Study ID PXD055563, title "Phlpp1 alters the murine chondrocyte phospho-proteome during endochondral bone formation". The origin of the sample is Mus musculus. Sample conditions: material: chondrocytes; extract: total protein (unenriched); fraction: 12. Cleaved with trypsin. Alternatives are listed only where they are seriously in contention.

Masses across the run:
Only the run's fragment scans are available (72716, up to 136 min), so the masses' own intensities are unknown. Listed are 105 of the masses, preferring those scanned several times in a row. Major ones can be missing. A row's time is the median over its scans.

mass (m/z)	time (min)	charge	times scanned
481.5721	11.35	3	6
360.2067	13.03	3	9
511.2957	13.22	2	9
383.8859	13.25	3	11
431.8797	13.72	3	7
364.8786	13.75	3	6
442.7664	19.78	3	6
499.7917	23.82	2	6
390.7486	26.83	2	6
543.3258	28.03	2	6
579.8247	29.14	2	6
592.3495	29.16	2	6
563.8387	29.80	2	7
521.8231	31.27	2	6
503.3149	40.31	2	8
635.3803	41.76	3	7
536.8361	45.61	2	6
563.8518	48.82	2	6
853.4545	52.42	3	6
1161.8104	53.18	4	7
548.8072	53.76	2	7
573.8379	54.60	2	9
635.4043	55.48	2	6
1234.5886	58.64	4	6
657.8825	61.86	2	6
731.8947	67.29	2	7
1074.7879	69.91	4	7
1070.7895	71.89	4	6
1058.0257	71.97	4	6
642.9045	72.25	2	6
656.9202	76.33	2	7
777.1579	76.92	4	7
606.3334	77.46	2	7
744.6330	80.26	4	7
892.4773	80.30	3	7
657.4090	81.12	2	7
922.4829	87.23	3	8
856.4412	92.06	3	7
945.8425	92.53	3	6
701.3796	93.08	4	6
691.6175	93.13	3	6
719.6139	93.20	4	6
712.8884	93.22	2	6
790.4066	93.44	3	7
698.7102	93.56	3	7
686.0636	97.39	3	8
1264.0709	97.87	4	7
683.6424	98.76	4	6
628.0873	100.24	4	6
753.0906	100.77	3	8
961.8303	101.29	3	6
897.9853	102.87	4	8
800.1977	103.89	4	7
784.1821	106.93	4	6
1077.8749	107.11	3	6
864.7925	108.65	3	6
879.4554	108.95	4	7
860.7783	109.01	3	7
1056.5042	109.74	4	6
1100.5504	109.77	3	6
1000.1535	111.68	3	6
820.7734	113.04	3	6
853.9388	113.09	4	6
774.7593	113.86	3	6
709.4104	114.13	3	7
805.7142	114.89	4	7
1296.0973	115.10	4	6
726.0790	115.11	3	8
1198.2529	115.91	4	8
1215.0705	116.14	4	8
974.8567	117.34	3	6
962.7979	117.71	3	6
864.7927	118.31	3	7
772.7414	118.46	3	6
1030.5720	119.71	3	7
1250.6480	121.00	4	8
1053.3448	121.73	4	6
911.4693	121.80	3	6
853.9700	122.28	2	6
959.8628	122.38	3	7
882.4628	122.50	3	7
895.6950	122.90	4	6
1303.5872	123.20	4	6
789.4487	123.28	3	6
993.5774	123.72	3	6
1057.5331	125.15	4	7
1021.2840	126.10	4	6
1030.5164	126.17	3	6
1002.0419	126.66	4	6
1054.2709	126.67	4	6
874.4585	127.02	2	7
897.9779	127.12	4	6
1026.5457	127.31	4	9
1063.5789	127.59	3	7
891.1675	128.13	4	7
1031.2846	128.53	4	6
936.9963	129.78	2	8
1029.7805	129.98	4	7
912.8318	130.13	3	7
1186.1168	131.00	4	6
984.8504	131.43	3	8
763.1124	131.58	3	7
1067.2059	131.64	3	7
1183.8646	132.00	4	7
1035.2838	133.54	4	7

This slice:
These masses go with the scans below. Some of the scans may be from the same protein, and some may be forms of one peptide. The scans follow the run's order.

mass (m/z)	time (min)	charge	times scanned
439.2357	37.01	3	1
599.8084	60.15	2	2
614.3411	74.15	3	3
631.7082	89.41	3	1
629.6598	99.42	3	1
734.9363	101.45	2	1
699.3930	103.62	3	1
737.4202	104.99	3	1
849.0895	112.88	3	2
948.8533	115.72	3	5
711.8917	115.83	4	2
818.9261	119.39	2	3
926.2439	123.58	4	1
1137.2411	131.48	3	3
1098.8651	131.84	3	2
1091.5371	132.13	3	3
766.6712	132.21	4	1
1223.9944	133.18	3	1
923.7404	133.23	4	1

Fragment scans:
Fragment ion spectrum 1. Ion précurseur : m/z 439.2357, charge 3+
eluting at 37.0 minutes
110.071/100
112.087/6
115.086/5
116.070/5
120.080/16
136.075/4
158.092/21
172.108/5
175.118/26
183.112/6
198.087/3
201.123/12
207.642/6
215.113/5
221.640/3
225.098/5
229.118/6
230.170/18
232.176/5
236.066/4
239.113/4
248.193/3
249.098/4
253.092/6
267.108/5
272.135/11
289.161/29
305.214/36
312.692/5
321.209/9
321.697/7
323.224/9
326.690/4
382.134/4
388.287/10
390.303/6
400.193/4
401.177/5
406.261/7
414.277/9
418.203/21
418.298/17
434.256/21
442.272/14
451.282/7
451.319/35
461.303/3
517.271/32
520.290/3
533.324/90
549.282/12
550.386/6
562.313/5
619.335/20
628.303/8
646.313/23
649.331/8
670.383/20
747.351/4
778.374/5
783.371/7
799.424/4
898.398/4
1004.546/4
What each peak is:
* 175.118 = y1
* 289.161 = y3
* 418.203 = y4
* 517.271 = y5
* 646.313 = y6
* 783.371 = y7
* 898.398 = y8
* 418.298 = b1
* 533.324 = b2
* 670.383 = b3
* 799.424 = b4
* 158.092 = y1-NH3
* 215.113 = y2-NH3
* 272.135 = y3-NH3
* 400.193 = y4-H2O
* 401.177 = y4-NH3
* 628.303 = y6-H2O
* 326.690 = b3-H2O^2
* 390.303 = a1
* 201.123 = EV-CO internal
* 225.098 = DH-CO internal
* 229.118 = EV internal
* 239.113 = HE-CO internal
* 249.098 = HE-H2O internal
* 253.092 = DH internal
* 267.108 = HE internal
* 382.134 = DHE internal
* 110.071 = immonium H
* 112.087 = immonium R-NH3
* 305.214 = intact tag
Candidates:
1) (+304.21)-LDHEVEGGR (high, 99%)
Source protein: Dedicator of cytokinesis protein 1 (Dock1, Q8BUR4) (or a close relative)

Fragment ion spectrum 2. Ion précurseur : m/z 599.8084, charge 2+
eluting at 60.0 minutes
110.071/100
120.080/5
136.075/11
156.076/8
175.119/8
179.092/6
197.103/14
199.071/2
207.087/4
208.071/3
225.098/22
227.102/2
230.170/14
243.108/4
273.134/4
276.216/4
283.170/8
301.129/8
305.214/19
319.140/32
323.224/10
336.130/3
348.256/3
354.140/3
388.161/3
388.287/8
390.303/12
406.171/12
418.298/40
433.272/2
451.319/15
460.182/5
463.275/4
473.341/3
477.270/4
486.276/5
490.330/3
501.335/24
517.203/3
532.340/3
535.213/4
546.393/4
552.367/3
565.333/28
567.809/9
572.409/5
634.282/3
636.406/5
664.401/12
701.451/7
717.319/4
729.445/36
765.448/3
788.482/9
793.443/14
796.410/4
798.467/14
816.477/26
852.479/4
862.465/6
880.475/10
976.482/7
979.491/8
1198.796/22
What each peak is:
* 319.140 = y2
* 406.171 = y3
* 535.213 = y4
* 634.282 = y5
* 418.298 = b1
* 565.333 = b2
* 664.401 = b3
* 793.443 = b4
* 880.475 = b5
* 301.129 = y2-H2O
* 388.161 = y3-H2O
* 517.203 = y4-H2O
* 717.319 = y6-CH4SO
* 501.335 = b2-CH4SO
* 729.445 = b4-CH4SO
* 816.477 = b5-CH4SO
* 862.465 = b5-H2O
* 390.303 = a1
* 636.406 = a3
* 765.448 = a4
* 852.479 = a5
* 567.809 = parent-CH4SO^2
* 197.103 = SH-CO internal
* 207.087 = SH-H2O internal
* 225.098 = SH internal
* 336.130 = ESH-H2O internal
* 354.140 = ESH internal
* 110.071 = immonium H
* 136.075 = immonium Y
* 305.214 = intact tag
Candidates:
1) (+304.21)-LM(+15.99)VESHY (high, 99%)
Source protein: Galactokinase (Galk1, Q9R0N0)

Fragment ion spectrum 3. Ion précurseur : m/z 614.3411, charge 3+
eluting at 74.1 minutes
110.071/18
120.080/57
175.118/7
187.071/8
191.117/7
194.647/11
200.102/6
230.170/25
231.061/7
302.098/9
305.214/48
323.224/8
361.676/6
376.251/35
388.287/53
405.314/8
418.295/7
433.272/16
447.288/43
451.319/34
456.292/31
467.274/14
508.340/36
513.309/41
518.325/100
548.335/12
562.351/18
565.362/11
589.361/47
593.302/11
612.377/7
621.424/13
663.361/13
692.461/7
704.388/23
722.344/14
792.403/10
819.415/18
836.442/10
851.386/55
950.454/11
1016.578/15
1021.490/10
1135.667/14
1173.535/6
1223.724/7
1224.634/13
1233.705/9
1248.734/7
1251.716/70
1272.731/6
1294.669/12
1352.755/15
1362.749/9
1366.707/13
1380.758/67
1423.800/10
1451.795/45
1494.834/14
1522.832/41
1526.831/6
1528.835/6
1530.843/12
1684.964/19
What each peak is:
* 451.319 = y1
* 508.340 = y2
* 621.424 = y3
* 692.461 = y4
* 433.272 = b1
* 593.302 = b2
* 722.344 = b3
* 851.386 = b4
* 950.454 = b5
* 1021.490 = b6
* 305.214 = intact tag
Candidates:
1) (+304.21)-QC(+57.02)EEVAQALGK(+304.21) (high, 99%)
Source protein: Galactokinase (Galk1, Q9R0N0)

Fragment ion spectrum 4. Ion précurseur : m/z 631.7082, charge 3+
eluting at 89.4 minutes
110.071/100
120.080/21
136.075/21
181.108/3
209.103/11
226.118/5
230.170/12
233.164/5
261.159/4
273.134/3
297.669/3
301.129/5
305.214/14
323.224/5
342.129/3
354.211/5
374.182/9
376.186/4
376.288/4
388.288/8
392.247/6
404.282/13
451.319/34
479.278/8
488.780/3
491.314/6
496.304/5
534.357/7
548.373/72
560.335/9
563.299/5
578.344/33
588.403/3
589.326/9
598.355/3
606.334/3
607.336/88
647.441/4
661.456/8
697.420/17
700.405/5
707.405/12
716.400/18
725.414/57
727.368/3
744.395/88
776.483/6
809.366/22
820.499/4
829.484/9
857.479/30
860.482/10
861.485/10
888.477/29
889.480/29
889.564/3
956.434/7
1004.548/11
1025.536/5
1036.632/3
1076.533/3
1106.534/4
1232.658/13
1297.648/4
What each peak is:
* 451.319 = y1
* 548.373 = y2
* 661.456 = y3
* 776.483 = y4
* 889.564 = y5
* 1036.632 = y6
* 392.247 = b1
* 479.278 = b2
* 607.336 = b3
* 744.395 = b4
* 857.479 = b5
* 1004.548 = b6
* 1232.658 = b8
* 589.326 = b3-H2O
* 727.368 = b4-NH3
* 716.400 = a4
* 829.484 = a5
* 233.164 = LF-CO internal
* 261.159 = LF internal
* 376.186 = FLD internal
* 110.071 = immonium H
* 120.080 = immonium F
* 305.214 = intact tag
Candidates:
1) (+304.21)-SSQHLFLDLPK(+304.21) (high, 99%)
Source protein: Methionine--tRNA ligase, cytoplasmic (Mars1, Q68FL6)

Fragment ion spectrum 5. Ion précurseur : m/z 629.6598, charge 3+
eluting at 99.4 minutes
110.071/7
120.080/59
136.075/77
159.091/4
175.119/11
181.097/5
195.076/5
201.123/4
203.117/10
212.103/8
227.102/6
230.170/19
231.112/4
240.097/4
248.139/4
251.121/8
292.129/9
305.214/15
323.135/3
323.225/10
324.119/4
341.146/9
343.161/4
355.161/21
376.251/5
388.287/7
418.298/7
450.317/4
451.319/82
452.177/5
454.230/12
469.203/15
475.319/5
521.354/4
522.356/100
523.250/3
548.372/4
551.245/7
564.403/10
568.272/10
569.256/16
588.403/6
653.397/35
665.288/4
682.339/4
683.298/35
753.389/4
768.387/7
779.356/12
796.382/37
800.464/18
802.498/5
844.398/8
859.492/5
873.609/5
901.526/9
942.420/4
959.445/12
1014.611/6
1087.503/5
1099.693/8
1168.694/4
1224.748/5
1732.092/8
What each peak is:
* 451.319 = y1
* 522.356 = y2
* 653.397 = y3
* 800.464 = y4
* 212.103 = b2
* 341.146 = b3
* 469.203 = b4
* 568.272 = b5
* 683.298 = b6
* 796.382 = b7
* 959.445 = b8
* 1087.503 = b9
* 195.076 = b2-NH3
* 323.135 = b3-H2O
* 324.119 = b3-NH3
* 452.177 = b4-NH3
* 551.245 = b5-NH3
* 665.288 = b6-H2O
* 779.356 = b7-NH3
* 942.420 = b8-NH3
* 768.387 = a7
* 227.102 = PE internal
* 292.129 = YQ internal
* 343.161 = QVD internal
* 355.161 = PEQ internal
* 454.230 = PEQV internal
* 569.256 = PEQVD internal
* 682.339 = PEQVDL internal
* 120.080 = immonium F
* 136.075 = immonium Y
* 305.214 = intact tag
Candidates:
1) NPEQVDLYQFMAK(+304.21) (high, 99%)
Source protein: Methionine--tRNA ligase, cytoplasmic (Mars1, Q68FL6)

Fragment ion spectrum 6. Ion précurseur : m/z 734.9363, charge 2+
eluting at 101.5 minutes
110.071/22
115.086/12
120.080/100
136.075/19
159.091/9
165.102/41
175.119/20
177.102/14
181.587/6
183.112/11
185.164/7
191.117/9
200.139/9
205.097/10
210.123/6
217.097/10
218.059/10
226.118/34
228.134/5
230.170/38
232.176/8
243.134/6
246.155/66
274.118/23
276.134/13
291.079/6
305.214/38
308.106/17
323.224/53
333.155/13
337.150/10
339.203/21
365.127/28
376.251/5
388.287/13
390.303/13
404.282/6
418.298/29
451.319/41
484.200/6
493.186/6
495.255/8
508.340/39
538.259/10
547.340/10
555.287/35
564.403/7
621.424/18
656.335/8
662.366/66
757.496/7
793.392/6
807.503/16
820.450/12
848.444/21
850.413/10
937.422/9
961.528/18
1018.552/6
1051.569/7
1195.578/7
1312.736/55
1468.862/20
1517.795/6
What each peak is:
* 451.319 = y1
* 508.340 = y2
* 621.424 = y3
* 807.503 = y4
* 1051.569 = y6
* 418.298 = b1
* 547.340 = b2
* 662.366 = b3
* 848.444 = b4
* 961.528 = b5
* 1018.552 = b6
* 390.303 = a1
* 820.450 = a4
* 1468.862 = parent
* 159.091 = immonium W
* 305.214 = intact tag
Candidates:
1) (+304.21)-LEDWLGK(+304.21) (high, 99%)
Source protein: Methionine--tRNA ligase, cytoplasmic (Mars1, Q68FL6)

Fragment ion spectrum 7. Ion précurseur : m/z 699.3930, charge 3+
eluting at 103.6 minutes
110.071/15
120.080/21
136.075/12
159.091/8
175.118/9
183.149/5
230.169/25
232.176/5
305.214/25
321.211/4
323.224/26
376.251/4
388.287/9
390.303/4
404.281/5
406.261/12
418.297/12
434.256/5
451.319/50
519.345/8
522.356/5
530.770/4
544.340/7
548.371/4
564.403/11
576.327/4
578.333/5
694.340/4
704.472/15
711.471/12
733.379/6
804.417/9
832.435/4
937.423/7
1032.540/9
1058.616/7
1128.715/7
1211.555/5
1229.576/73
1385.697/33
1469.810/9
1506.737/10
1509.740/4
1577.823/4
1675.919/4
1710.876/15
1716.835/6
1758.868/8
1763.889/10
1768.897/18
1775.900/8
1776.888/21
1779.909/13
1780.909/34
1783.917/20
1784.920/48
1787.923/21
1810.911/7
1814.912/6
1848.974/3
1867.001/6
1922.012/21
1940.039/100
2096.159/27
What each peak is:
* 451.319 = y1
* 564.403 = y2
* 711.471 = y3
* 1058.616 = y6
* 1577.823 = y10
* 406.261 = b1
* 519.345 = b2
* 1385.697 = b9
* 2096.159 = parent
* 120.080 = immonium F
* 136.075 = immonium Y
* 305.214 = intact tag
Candidates:
1) (+304.21)-TLYNNQPIDFLK(+304.21) plus a sodium ion in place of a proton (+21.982 Da), site not determined (fairly high, 90%)
Source protein: Bleomycin hydrolase (Blmh, Q8R016)

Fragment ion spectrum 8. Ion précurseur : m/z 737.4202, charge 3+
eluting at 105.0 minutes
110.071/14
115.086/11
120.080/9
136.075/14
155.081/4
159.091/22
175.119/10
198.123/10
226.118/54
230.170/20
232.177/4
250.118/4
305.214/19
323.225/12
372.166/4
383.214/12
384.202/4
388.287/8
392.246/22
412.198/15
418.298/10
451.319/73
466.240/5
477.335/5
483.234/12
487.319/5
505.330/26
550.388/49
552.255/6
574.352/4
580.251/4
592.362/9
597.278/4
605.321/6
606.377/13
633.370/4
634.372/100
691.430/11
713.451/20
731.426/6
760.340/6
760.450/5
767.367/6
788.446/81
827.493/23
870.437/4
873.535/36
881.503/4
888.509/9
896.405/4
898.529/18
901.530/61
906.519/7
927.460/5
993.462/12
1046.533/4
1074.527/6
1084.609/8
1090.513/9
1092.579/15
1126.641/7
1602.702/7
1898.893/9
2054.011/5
What each peak is:
* 451.319 = y1
* 550.388 = y2
* 713.451 = y3
* 827.493 = y4
* 898.529 = y5
* 1084.609 = y6
* 392.246 = b1
* 505.330 = b2
* 634.372 = b3
* 731.426 = b4
* 788.446 = b5
* 901.530 = b6
* 1126.641 = b8
* 881.503 = y5-NH3
* 487.319 = b2-H2O
* 477.335 = a2
* 606.377 = a3
* 760.450 = a5
* 873.535 = a6
* 155.081 = PG internal
* 198.123 = PQ-CO internal
* 226.118 = PQ internal
* 372.166 = WAN internal
* 412.198 = PQW internal
* 483.234 = PQWA internal
* 597.278 = PQWAN internal
* 760.340 = PQWANY internal
* 136.075 = immonium Y
* 159.091 = immonium W
* 305.214 = intact tag
Candidates:
1) (+304.21)-SLEPGIPQWANYVK(+304.21) (high, 99%)
Source protein: Galactokinase (Galk1, Q9R0N0)

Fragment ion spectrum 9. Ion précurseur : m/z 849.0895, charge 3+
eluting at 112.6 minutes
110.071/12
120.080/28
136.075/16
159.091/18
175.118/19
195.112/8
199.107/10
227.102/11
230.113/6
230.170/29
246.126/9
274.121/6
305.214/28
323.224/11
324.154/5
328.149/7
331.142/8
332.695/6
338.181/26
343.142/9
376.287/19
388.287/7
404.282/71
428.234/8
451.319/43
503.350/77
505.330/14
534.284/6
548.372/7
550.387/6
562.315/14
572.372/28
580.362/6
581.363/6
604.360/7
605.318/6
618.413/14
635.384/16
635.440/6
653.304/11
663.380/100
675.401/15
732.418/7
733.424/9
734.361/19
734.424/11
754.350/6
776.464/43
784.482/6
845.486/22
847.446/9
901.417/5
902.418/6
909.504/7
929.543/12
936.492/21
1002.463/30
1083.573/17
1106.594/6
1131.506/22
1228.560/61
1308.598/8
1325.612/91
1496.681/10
What each peak is:
* 175.118 = y1
* 338.181 = y2
* 653.304 = y4
* 754.350 = y5
* 901.417 = y6
* 1002.463 = y7
* 1131.506 = y8
* 1228.560 = y9
* 1325.612 = y10
* 1496.681 = y12
* 404.282 = b1
* 503.350 = b2
* 663.380 = b3
* 776.464 = b4
* 936.492 = b5
* 1106.594 = b7
* 376.287 = a1
* 635.384 = a3
* 195.112 = PP internal
* 199.107 = PE-CO internal
* 227.102 = PE internal
* 246.126 = C(+57.02)I-CO internal
* 274.121 = C(+57.02)I internal
* 324.154 = PPE internal
* 328.149 = PET internal
* 331.142 = C(+57.02)LG internal
* 120.080 = immonium F
* 136.075 = immonium Y
* 159.091 = immonium W
* 305.214 = intact tag
* 902.418 = y6 iso1
Candidates:
1) (+304.21)-VVC(+57.02)IC(+57.02)LGNPPETFTWEYR (high, 99%)
Source protein: Bleomycin hydrolase (Blmh, Q8R016)

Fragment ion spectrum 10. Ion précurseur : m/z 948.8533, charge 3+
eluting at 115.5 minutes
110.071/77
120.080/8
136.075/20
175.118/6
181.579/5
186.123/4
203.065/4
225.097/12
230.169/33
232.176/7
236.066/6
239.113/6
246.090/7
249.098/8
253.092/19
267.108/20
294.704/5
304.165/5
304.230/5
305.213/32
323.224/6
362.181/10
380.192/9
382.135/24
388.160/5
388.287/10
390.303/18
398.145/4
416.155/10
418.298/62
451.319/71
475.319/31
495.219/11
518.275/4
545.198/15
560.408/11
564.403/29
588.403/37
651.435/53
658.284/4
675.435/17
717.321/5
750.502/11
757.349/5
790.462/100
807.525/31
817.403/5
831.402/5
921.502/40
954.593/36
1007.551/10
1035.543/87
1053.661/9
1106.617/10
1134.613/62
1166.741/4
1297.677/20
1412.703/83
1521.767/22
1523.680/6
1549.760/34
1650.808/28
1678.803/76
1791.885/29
What each peak is:
* 451.319 = y1
* 564.403 = y2
* 651.435 = y3
* 750.502 = y4
* 807.525 = y5
* 954.593 = y6
* 1053.661 = y7
* 1166.741 = y8
* 418.298 = b1
* 475.319 = b2
* 588.403 = b3
* 675.435 = b4
* 790.462 = b5
* 921.502 = b6
* 1035.543 = b7
* 1134.613 = b8
* 1297.677 = b9
* 1412.703 = b10
* 1549.760 = b11
* 1678.803 = b12
* 1791.885 = b13
* 390.303 = a1
* 560.408 = a3
* 1007.551 = a7
* 1106.617 = a8
* 1521.767 = a11
* 1650.808 = a12
* 203.065 = SD internal
* 225.097 = DH-CO internal
* 239.113 = HE-CO internal
* 246.090 = MN internal
* 249.098 = HE-H2O internal
* 253.092 = DH internal
* 267.108 = HE internal
* 304.165 = VFG internal
* 362.181 = HEL-H2O internal
* 380.192 = HEL internal
* 382.135 = DHE internal
* 416.155 = YDH internal
* 495.219 = DHEL internal
* 545.198 = YDHE internal
* 110.071 = immonium H
* 120.080 = immonium F
* 136.075 = immonium Y
* 305.213 = intact tag
Candidates:
1) (+304.21)-LGLSDMNVYDHELVFGVSLK(+304.21) (high, 99%)
Source protein: Bleomycin hydrolase (Blmh, Q8R016)

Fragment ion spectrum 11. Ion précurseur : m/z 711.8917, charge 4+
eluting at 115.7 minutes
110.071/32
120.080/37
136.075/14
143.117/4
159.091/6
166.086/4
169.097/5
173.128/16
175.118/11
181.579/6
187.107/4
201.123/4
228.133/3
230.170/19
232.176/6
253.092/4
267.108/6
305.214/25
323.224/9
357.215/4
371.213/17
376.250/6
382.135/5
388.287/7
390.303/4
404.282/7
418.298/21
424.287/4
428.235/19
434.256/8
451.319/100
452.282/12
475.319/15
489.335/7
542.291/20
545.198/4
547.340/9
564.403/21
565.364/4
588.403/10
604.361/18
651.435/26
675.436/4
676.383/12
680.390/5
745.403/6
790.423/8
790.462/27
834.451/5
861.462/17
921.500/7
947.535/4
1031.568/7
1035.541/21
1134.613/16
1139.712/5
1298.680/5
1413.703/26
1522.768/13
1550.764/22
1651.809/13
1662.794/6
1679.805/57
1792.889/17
The same neutral mass as scan 10, at another charge and at about the same time. Shared peaks include that scan's b4, b5, b6, b7, b8, y1, y2 and y3.
What each peak is:
* 451.319 = y1
* 564.403 = y2
* 651.435 = y3
* 418.298 = b1
* 475.319 = b2
* 588.403 = b3
* 675.436 = b4
* 790.462 = b5
* 921.500 = b6
* 1035.541 = b7
* 1134.613 = b8
* 390.303 = a1
* 169.097 = VS-H2O internal
* 173.128 = LS-CO internal
* 187.107 = VS internal
* 201.123 = LS internal
* 253.092 = DH internal
* 267.108 = HE internal
* 357.215 = GVSL internal
* 382.135 = DHE internal
* 545.198 = YDHE internal
* 110.071 = immonium H
* 120.080 = immonium F
* 136.075 = immonium Y
* 305.214 = intact tag
Candidates:
1) (+304.21)-LGLSDMNVYDHELVFGVSLK(+304.21) (high, 99%)
Source protein: Bleomycin hydrolase (Blmh, Q8R016)

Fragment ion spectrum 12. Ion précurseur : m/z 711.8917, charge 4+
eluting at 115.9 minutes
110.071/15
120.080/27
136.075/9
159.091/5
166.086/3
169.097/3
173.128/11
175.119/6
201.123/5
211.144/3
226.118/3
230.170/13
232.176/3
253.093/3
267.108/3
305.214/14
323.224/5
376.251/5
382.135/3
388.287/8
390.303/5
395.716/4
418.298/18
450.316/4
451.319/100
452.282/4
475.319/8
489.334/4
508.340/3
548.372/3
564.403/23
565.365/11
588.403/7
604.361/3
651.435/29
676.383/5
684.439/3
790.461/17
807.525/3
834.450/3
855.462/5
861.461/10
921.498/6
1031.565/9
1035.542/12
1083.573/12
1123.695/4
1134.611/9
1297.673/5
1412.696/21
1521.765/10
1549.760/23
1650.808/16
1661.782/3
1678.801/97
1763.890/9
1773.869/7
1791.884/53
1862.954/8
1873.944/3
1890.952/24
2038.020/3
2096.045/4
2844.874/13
The same precursor as scan 11 and at about the same time. Shared peaks include that scan's b3, b5, b6, b7, b8, y1, y2 and y3.
What each peak is:
* 451.319 = y1
* 564.403 = y2
* 651.435 = y3
* 807.525 = y5
* 418.298 = b1
* 475.319 = b2
* 588.403 = b3
* 790.461 = b5
* 921.498 = b6
* 1035.542 = b7
* 1134.611 = b8
* 1297.673 = b9
* 1412.696 = b10
* 1549.760 = b11
* 1678.801 = b12
* 1791.884 = b13
* 1890.952 = b14
* 2038.020 = b15
* 1661.782 = b12-NH3
* 1773.869 = b13-H2O
* 390.303 = a1
* 1521.765 = a11
* 1650.808 = a12
* 1763.890 = a13
* 1862.954 = a14
* 173.128 = LS-CO internal
* 201.123 = LS internal
* 253.093 = DH internal
* 267.108 = HE internal
* 382.135 = DHE internal
* 110.071 = immonium H
* 120.080 = immonium F
* 136.075 = immonium Y
* 305.214 = intact tag
Candidates:
1) (+304.21)-LGLSDMNVYDHELVFGVSLK(+304.21) (high, 99%)
Source protein: Bleomycin hydrolase (Blmh, Q8R016)

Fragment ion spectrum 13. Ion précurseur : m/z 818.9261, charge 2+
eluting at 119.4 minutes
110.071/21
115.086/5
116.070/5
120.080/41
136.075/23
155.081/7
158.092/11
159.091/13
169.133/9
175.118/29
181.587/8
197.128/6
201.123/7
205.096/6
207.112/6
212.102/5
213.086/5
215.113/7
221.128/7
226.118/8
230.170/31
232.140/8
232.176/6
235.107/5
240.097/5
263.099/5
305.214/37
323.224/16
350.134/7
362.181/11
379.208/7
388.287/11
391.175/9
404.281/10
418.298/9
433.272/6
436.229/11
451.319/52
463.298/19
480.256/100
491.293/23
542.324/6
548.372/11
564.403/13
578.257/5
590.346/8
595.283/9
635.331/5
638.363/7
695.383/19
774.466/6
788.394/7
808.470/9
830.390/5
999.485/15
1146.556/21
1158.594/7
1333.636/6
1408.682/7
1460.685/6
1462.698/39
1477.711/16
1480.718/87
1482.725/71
What each peak is:
* 175.118 = y1
* 232.140 = y2
* 379.208 = y3
* 480.256 = y4
* 595.283 = y5
* 999.485 = y9
* 1146.556 = y10
* 491.293 = b1
* 638.363 = b2
* 695.383 = b3
* 808.470 = b4
* 158.092 = y1-NH3
* 215.113 = y2-NH3
* 362.181 = y3-NH3
* 578.257 = y5-NH3
* 463.298 = a1
* 350.134 = SFD internal
* 120.080 = immonium F
* 159.091 = immonium W
* 305.214 = intact tag
Candidates:
1) (+304.21)-WFGISFDTFGR (high, 99%)
Source protein: Methionine--tRNA ligase, cytoplasmic (Mars1, Q68FL6)

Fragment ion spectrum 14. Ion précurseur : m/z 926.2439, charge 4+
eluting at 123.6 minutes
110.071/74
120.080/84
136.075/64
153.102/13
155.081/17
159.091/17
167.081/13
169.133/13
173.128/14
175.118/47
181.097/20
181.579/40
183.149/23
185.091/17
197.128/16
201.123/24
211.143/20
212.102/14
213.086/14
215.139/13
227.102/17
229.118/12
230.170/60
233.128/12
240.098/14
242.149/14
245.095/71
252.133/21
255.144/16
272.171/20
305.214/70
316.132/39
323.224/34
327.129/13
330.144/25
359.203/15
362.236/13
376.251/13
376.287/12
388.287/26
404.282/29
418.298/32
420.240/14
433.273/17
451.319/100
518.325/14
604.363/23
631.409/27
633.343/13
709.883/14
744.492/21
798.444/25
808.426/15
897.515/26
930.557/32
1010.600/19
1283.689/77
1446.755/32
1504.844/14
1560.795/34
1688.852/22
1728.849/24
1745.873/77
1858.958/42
What each peak is:
* 175.118 = y1
* 272.171 = y2
* 359.203 = y3
* 404.282 = b1
* 518.325 = b2
* 631.409 = b3
* 744.492 = b4
* 930.557 = b6
* 1283.689 = b9
* 1446.755 = b10
* 1560.795 = b11
* 1688.852 = b12
* 1745.873 = b13
* 1858.958 = b14
* 255.144 = y2-NH3
* 798.444 = y8-CH4SO
* 897.515 = y9-CH4SO
* 1010.600 = y10-CH4SO
* 633.343 = b9-H2O^2
* 1728.849 = b13-NH3
* 376.287 = a1
* 316.132 = PM(+15.99)A internal
* 110.071 = immonium H
* 136.075 = immonium Y
* 305.214 = intact tag
Candidates:
1) (+304.21)-VNLIGEHTDYNQGLVLPM(+15.99)ALELVTVM(+15.99)VGSPR (fairly high, 90%)
Source protein: Galactokinase (Galk1, Q9R0N0)

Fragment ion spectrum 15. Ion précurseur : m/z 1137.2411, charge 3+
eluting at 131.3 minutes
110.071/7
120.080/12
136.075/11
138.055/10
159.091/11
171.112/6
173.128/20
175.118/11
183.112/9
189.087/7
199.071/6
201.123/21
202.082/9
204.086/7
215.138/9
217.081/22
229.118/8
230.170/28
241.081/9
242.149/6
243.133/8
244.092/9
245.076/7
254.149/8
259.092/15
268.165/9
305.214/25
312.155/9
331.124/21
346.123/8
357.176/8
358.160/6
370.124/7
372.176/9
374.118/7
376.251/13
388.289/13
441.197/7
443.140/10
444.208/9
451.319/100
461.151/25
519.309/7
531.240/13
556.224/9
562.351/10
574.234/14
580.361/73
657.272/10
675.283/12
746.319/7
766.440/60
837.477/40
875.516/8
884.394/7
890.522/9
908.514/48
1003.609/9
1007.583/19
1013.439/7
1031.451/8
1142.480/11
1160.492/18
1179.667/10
What each peak is:
* 451.319 = y1
* 580.361 = y2
* 766.440 = y3
* 837.477 = y4
* 908.514 = y5
* 1007.583 = y6
* 1179.667 = y8
* 201.123 = b2
* 531.240 = b5
* 1031.451 = b9
* 1160.492 = b10
* 562.351 = y2-H2O
* 183.112 = b2-H2O
* 884.394 = b8-H2O
* 1013.439 = b9-H2O
* 1142.480 = b10-H2O
* 173.128 = a2
* 171.112 = AV internal
* 189.087 = SE-CO internal
* 199.071 = SE-H2O internal
* 202.082 = SN internal
* 215.138 = TL internal
* 217.081 = SE internal
* 229.118 = DI internal
* 241.081 = EE-H2O internal
* 242.149 = AVA internal
* 243.133 = EL internal
* 244.092 = NE internal
* 245.076 = ED internal
* 259.092 = EE internal
* 331.124 = SNE internal
* 346.123 = SEE internal
* 357.176 = NEL internal
* 358.160 = EDI internal
* 372.176 = ELE internal
* 374.118 = EED internal
* 444.208 = SNEL internal
* 461.151 = SEED internal
* 159.091 = immonium W
* 305.214 = intact tag
Candidates:
1) TVSNELEEEELATLSEEDIVTAVAAWEK(+304.21) (fairly high, 90%)
Source protein: Methionine--tRNA ligase, cytoplasmic (Mars1, Q68FL6)

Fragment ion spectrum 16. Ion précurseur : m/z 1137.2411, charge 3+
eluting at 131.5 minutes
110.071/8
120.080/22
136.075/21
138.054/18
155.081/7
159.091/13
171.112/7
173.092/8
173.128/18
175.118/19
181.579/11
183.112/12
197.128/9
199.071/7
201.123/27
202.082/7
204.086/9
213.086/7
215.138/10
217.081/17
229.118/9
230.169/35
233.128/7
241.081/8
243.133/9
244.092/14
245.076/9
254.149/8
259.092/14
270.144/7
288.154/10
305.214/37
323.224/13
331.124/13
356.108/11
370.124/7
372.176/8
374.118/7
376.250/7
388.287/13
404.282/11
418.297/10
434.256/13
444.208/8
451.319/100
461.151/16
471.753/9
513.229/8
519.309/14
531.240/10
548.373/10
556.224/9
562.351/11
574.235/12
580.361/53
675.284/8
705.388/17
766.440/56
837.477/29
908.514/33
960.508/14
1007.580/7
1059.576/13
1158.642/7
Same precursor as scan 15 and at about the same time. The peaks in common include that scan's b2, b5, y1, y2, y3, y4, y5 and y6.
What each peak is:
* 451.319 = y1
* 580.361 = y2
* 766.440 = y3
* 837.477 = y4
* 908.514 = y5
* 1007.580 = y6
* 201.123 = b2
* 288.154 = b3
* 531.240 = b5
* 562.351 = y2-H2O
* 183.112 = b2-H2O
* 270.144 = b3-H2O
* 513.229 = b5-H2O
* 173.128 = a2
* 155.081 = AT-H2O internal
* 171.112 = AV internal
* 173.092 = AT internal
* 197.128 = TL-H2O internal
* 199.071 = SE-H2O internal
* 202.082 = SN internal
* 215.138 = TL internal
* 217.081 = SE internal
* 229.118 = DI internal
* 241.081 = EE-H2O internal
* 243.133 = EL internal
* 244.092 = NE internal
* 245.076 = ED internal
* 259.092 = EE internal
* 331.124 = SNE internal
* 356.108 = EED-H2O internal
* 372.176 = ELE internal
* 374.118 = EED internal
* 444.208 = SNEL internal
* 461.151 = SEED internal
* 159.091 = immonium W
* 305.214 = intact tag
Candidates:
1) TVSNELEEEELATLSEEDIVTAVAAWEK(+304.21) (fairly high, 90%)
Source protein: Methionine--tRNA ligase, cytoplasmic (Mars1, Q68FL6)

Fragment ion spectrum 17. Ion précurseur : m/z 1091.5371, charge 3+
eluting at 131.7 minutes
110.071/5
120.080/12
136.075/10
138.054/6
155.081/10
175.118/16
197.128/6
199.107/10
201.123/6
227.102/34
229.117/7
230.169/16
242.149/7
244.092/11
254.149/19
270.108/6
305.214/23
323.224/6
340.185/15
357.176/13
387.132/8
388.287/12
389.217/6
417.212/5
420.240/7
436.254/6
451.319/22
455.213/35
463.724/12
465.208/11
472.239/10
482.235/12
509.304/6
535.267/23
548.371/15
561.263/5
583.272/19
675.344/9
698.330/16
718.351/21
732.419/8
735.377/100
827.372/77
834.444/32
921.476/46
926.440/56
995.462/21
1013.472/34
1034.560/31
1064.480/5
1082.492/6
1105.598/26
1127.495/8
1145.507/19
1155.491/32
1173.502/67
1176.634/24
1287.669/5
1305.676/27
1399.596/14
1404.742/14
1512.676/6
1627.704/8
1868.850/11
What each peak is:
* 175.118 = y1
* 482.235 = y4
* 735.377 = y7
* 834.444 = y8
* 921.476 = y9
* 1034.560 = y10
* 1105.598 = y11
* 1176.634 = y12
* 1305.676 = y13
* 1404.742 = y14
* 420.240 = b1
* 535.267 = b2
* 698.330 = b3
* 827.372 = b4
* 926.440 = b5
* 1013.472 = b6
* 1173.502 = b7
* 1399.596 = b9
* 1512.676 = b10
* 1627.704 = b11
* 1868.850 = b13
* 465.208 = y4-NH3
* 718.351 = y7-NH3
* 1287.669 = y13-H2O
* 995.462 = b6-H2O
* 1155.491 = b7-H2O
* 1145.507 = a7
* 155.081 = PG internal
* 197.128 = VP internal
* 199.107 = PE-CO internal
* 201.123 = LS internal
* 227.102 = PE internal
* 229.117 = EV internal
* 242.149 = QL internal
* 244.092 = DQ internal
* 254.149 = VPG internal
* 340.185 = PEL internal
* 357.176 = LDQ internal
* 387.132 = C(+57.02)PE internal
* 417.212 = PGVY internal
* 455.213 = PELD internal
* 561.263 = PGVYGS internal
* 583.272 = PELDQ internal
* 136.075 = immonium Y
* 305.214 = intact tag
Candidates:
1) (+304.21)-DDYEVSC(+57.02)PELDQLVEAALSVPGVYGSR (high, 99%)
Source protein: Galactokinase (Galk1, Q9R0N0)

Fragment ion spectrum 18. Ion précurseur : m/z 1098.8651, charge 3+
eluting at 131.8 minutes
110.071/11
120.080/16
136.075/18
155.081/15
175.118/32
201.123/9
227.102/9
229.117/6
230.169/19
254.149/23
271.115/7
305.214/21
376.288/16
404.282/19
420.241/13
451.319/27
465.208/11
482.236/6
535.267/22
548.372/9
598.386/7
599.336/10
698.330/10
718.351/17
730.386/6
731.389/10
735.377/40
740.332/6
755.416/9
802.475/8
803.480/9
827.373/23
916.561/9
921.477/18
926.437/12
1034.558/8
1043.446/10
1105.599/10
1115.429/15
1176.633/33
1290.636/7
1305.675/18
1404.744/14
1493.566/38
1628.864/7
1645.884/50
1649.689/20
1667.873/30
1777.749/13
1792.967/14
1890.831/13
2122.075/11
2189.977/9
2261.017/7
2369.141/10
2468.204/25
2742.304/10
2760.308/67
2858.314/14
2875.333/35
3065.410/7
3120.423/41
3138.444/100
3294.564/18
Against scan 17, the neutral mass is about 21.98 Da heavier. The peaks in common include scan 17's y4, y7, y9, y10, y11, y12, y13 and y14. Moved by the same mass: that scan's b11 to 1649.689, b13 to 1890.831.
What each peak is:
* 175.118 = y1
* 482.236 = y4
* 735.377 = y7
* 921.477 = y9
* 1034.558 = y10
* 1105.599 = y11
* 1176.633 = y12
* 1305.675 = y13
* 1404.744 = y14
* 1645.884 = y16
* 2122.075 = y20
* 2369.141 = y22
* 2468.204 = y23
* 2760.308 = y25
* 2875.333 = y26
* 420.241 = b1
* 535.267 = b2
* 698.330 = b3
* 827.373 = b4
* 926.437 = b5
* 1649.689 = b11
* 1777.749 = b12
* 1890.831 = b13
* 2189.977 = b16
* 2261.017 = b17
* 465.208 = y4-NH3
* 718.351 = y7-NH3
* 1628.864 = y16-NH3
* 2742.304 = y25-H2O
* 2858.314 = y26-NH3
* 3294.564 = parent
* 155.081 = PG internal
* 201.123 = LS internal
* 229.117 = EV internal
* 254.149 = VPG internal
* 136.075 = immonium Y
* 305.214 = intact tag
Candidates:
1) (+304.21)-DDYEVSC(+57.02)PELDQLVEAALSVPGVYGSR with a sodium ion in place of a proton (+21.982 Da) (unlocalised) (fairly high, 90%)
Source protein: Galactokinase (Galk1, Q9R0N0)

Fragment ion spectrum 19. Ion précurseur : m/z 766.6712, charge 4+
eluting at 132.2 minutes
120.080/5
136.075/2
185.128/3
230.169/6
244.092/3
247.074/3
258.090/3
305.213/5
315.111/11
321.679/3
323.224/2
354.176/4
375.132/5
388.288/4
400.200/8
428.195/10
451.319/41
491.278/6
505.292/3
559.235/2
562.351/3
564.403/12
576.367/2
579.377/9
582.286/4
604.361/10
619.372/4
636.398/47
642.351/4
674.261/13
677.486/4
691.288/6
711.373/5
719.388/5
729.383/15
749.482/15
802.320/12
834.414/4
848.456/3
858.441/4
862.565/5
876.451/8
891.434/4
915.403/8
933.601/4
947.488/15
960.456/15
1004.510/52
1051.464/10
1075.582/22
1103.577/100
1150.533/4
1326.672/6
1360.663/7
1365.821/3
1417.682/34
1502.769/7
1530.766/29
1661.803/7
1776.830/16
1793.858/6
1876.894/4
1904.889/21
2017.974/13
What each peak is:
* 451.319 = y1
* 579.377 = y2
* 636.398 = y3
* 749.482 = y4
* 862.565 = y5
* 933.601 = y6
* 505.292 = b2
* 642.351 = b3
* 321.679 = b3^2
* 729.383 = b4
* 876.451 = b5
* 947.488 = b6
* 1004.510 = b7
* 1103.577 = b8
* 1360.663 = b10
* 1417.682 = b11
* 1530.766 = b12
* 1661.803 = b13
* 1776.830 = b14
* 1904.889 = b15
* 2017.974 = b16
* 562.351 = y2-NH3
* 619.372 = y3-NH3
* 711.373 = b4-H2O
* 858.441 = b5-H2O
* 848.456 = a5
* 1075.582 = a8
* 1502.769 = a12
* 1876.894 = a15
* 185.128 = IA internal
* 244.092 = DQ internal
* 247.074 = MD internal
* 258.090 = PC(+57.02) internal
* 315.111 = PC(+57.02)G internal
* 375.132 = MDQ internal
* 428.195 = PC(+57.02)GI internal
* 559.235 = PC(+57.02)GIM internal
* 674.261 = PC(+57.02)GIMD internal
* 120.080 = immonium F
* 305.213 = intact tag
Candidates:
1) (+304.21)-AEHSFAGVPC(+57.02)GIMDQLIALLGQK(+304.21) (high, 99%)
Source protein: Galactokinase (Galk1, Q9R0N0)

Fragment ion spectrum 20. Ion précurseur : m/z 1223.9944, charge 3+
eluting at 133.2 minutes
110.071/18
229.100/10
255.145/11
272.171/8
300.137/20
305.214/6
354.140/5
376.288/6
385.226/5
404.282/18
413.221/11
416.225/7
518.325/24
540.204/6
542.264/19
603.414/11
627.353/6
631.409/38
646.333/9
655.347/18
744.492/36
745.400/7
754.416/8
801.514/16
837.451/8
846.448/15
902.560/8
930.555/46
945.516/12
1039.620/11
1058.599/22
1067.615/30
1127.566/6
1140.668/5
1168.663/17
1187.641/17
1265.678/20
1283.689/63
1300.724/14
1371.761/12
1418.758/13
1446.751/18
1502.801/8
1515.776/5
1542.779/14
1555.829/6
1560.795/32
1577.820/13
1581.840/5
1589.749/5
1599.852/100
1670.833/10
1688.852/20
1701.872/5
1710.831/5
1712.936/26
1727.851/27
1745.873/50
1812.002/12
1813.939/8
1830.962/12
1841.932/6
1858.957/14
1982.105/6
Against scan 14, this peptide measures about 31.99 Da lighter. The peaks in common include that scan's b6, b9, b10, b11, b12, b13, b14 and y2.
What each peak is:
* 272.171 = y2
* 416.225 = y4
* 646.333 = y6
* 745.400 = y7
* 846.448 = y8
* 945.516 = y9
* 1058.599 = y10
* 1187.641 = y11
* 1300.724 = y12
* 1371.761 = y13
* 1502.801 = y14
* 1599.852 = y15
* 1712.936 = y16
* 1812.002 = y17
* 1982.105 = y19
* 404.282 = b1
* 518.325 = b2
* 631.409 = b3
* 744.492 = b4
* 801.514 = b5
* 930.555 = b6
* 1067.615 = b7
* 1168.663 = b8
* 1283.689 = b9
* 1446.751 = b10
* 1560.795 = b11
* 1688.852 = b12
* 1745.873 = b13
* 1858.957 = b14
* 255.145 = y2-NH3
* 1581.840 = y15-H2O
* 1265.678 = b9-H2O
* 1542.779 = b11-H2O
* 1670.833 = b12-H2O
* 1727.851 = b13-H2O
* 1841.932 = b14-NH3
* 376.288 = a1
* 603.414 = a3
* 902.560 = a6
* 1039.620 = a7
* 1140.668 = a8
* 1418.758 = a10
* 1830.962 = a14
* 229.100 = PM internal
* 300.137 = PMA internal
* 354.140 = HTD internal
* 413.221 = LPMA internal
* 542.264 = PMALE internal
* 655.347 = PMALEL internal
* 110.071 = immonium H
* 305.214 = intact tag
Candidates:
1) (+304.21)-VNLIGEHTDYNQGLVLPMALELVTVMVGSPR (high, 99%)
Source protein: Galactokinase (Galk1, Q9R0N0)

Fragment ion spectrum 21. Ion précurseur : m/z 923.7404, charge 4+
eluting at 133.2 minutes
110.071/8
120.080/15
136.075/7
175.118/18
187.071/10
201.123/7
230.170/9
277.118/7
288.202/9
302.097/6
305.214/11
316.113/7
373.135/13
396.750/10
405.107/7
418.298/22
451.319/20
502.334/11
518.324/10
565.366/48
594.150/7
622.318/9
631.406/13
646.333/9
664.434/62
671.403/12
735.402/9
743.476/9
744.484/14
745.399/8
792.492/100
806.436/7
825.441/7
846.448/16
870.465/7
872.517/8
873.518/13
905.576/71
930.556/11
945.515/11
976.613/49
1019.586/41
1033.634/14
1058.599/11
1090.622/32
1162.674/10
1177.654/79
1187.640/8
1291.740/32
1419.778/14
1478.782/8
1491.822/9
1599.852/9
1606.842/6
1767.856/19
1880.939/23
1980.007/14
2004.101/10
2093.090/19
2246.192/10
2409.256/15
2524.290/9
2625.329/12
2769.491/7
What each peak is: nothing assigned
Candidates: unknown

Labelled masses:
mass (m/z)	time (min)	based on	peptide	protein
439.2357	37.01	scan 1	(+304.21)-LDHEVEGGR	Dock1 (or a close relative)
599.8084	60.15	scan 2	(+304.21)-LM(+15.99)VESHY	Galk1
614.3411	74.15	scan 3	(+304.21)-QC(+57.02)EEVAQALGK(+304.21)	Galk1
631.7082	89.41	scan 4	(+304.21)-SSQHLFLDLPK(+304.21)	Mars1
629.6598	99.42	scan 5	NPEQVDLYQFMAK(+304.21)	Mars1
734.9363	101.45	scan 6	(+304.21)-LEDWLGK(+304.21)	Mars1
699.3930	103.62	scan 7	(+304.21)-TLYNNQPIDFLK(+304.21), carrying a sodium ion in place of a proton (+21.982 Da) at an undetermined site	Blmh
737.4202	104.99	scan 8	(+304.21)-SLEPGIPQWANYVK(+304.21)	Galk1
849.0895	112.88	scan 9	(+304.21)-VVC(+57.02)IC(+57.02)LGNPPETFTWEYR	Blmh
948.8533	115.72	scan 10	(+304.21)-LGLSDMNVYDHELVFGVSLK(+304.21)	Blmh
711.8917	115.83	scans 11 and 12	(+304.21)-LGLSDMNVYDHELVFGVSLK(+304.21)	Blmh
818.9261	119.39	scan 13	(+304.21)-WFGISFDTFGR	Mars1
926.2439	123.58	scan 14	(+304.21)-VNLIGEHTDYNQGLVLPM(+15.99)ALELVTVM(+15.99)VGSPR	Galk1
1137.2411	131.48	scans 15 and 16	TVSNELEEEELATLSEEDIVTAVAAWEK(+304.21)	Mars1
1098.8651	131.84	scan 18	(+304.21)-DDYEVSC(+57.02)PELDQLVEAALSVPGVYGSR with a sodium ion in place of a proton (+21.982 Da); the site is not settled	Galk1
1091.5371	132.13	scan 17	(+304.21)-DDYEVSC(+57.02)PELDQLVEAALSVPGVYGSR	Galk1
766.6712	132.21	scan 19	(+304.21)-AEHSFAGVPC(+57.02)GIMDQLIALLGQK(+304.21)	Galk1
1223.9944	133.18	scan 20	(+304.21)-VNLIGEHTDYNQGLVLPMALELVTVMVGSPR	Galk1
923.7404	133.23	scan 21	unassigned	-

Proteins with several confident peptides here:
- Scans 2, 3, 8, 14, 17, 18, 19 and 20: 6 peptides of Galactokinase (Galk1, Q9R0N0). These scans cover residues 38-68, 98-111, 173-195, 242-252, 306-312 and 316-342 of its 392 residues.
- Scans 4, 5, 6, 13, 15 and 16: 5 peptides of Methionine--tRNA ligase, cytoplasmic (Mars1, Q68FL6). These scans cover residues 217-244, 348-358, 448-458, 463-469 and 544-556 of its 902 residues.
- Scans 7, 9, 10, 11 and 12: 3 peptides of Bleomycin hydrolase (Blmh, Q8R016). These scans cover residues 219-236, 298-309 and 336-355 of its 455 residues.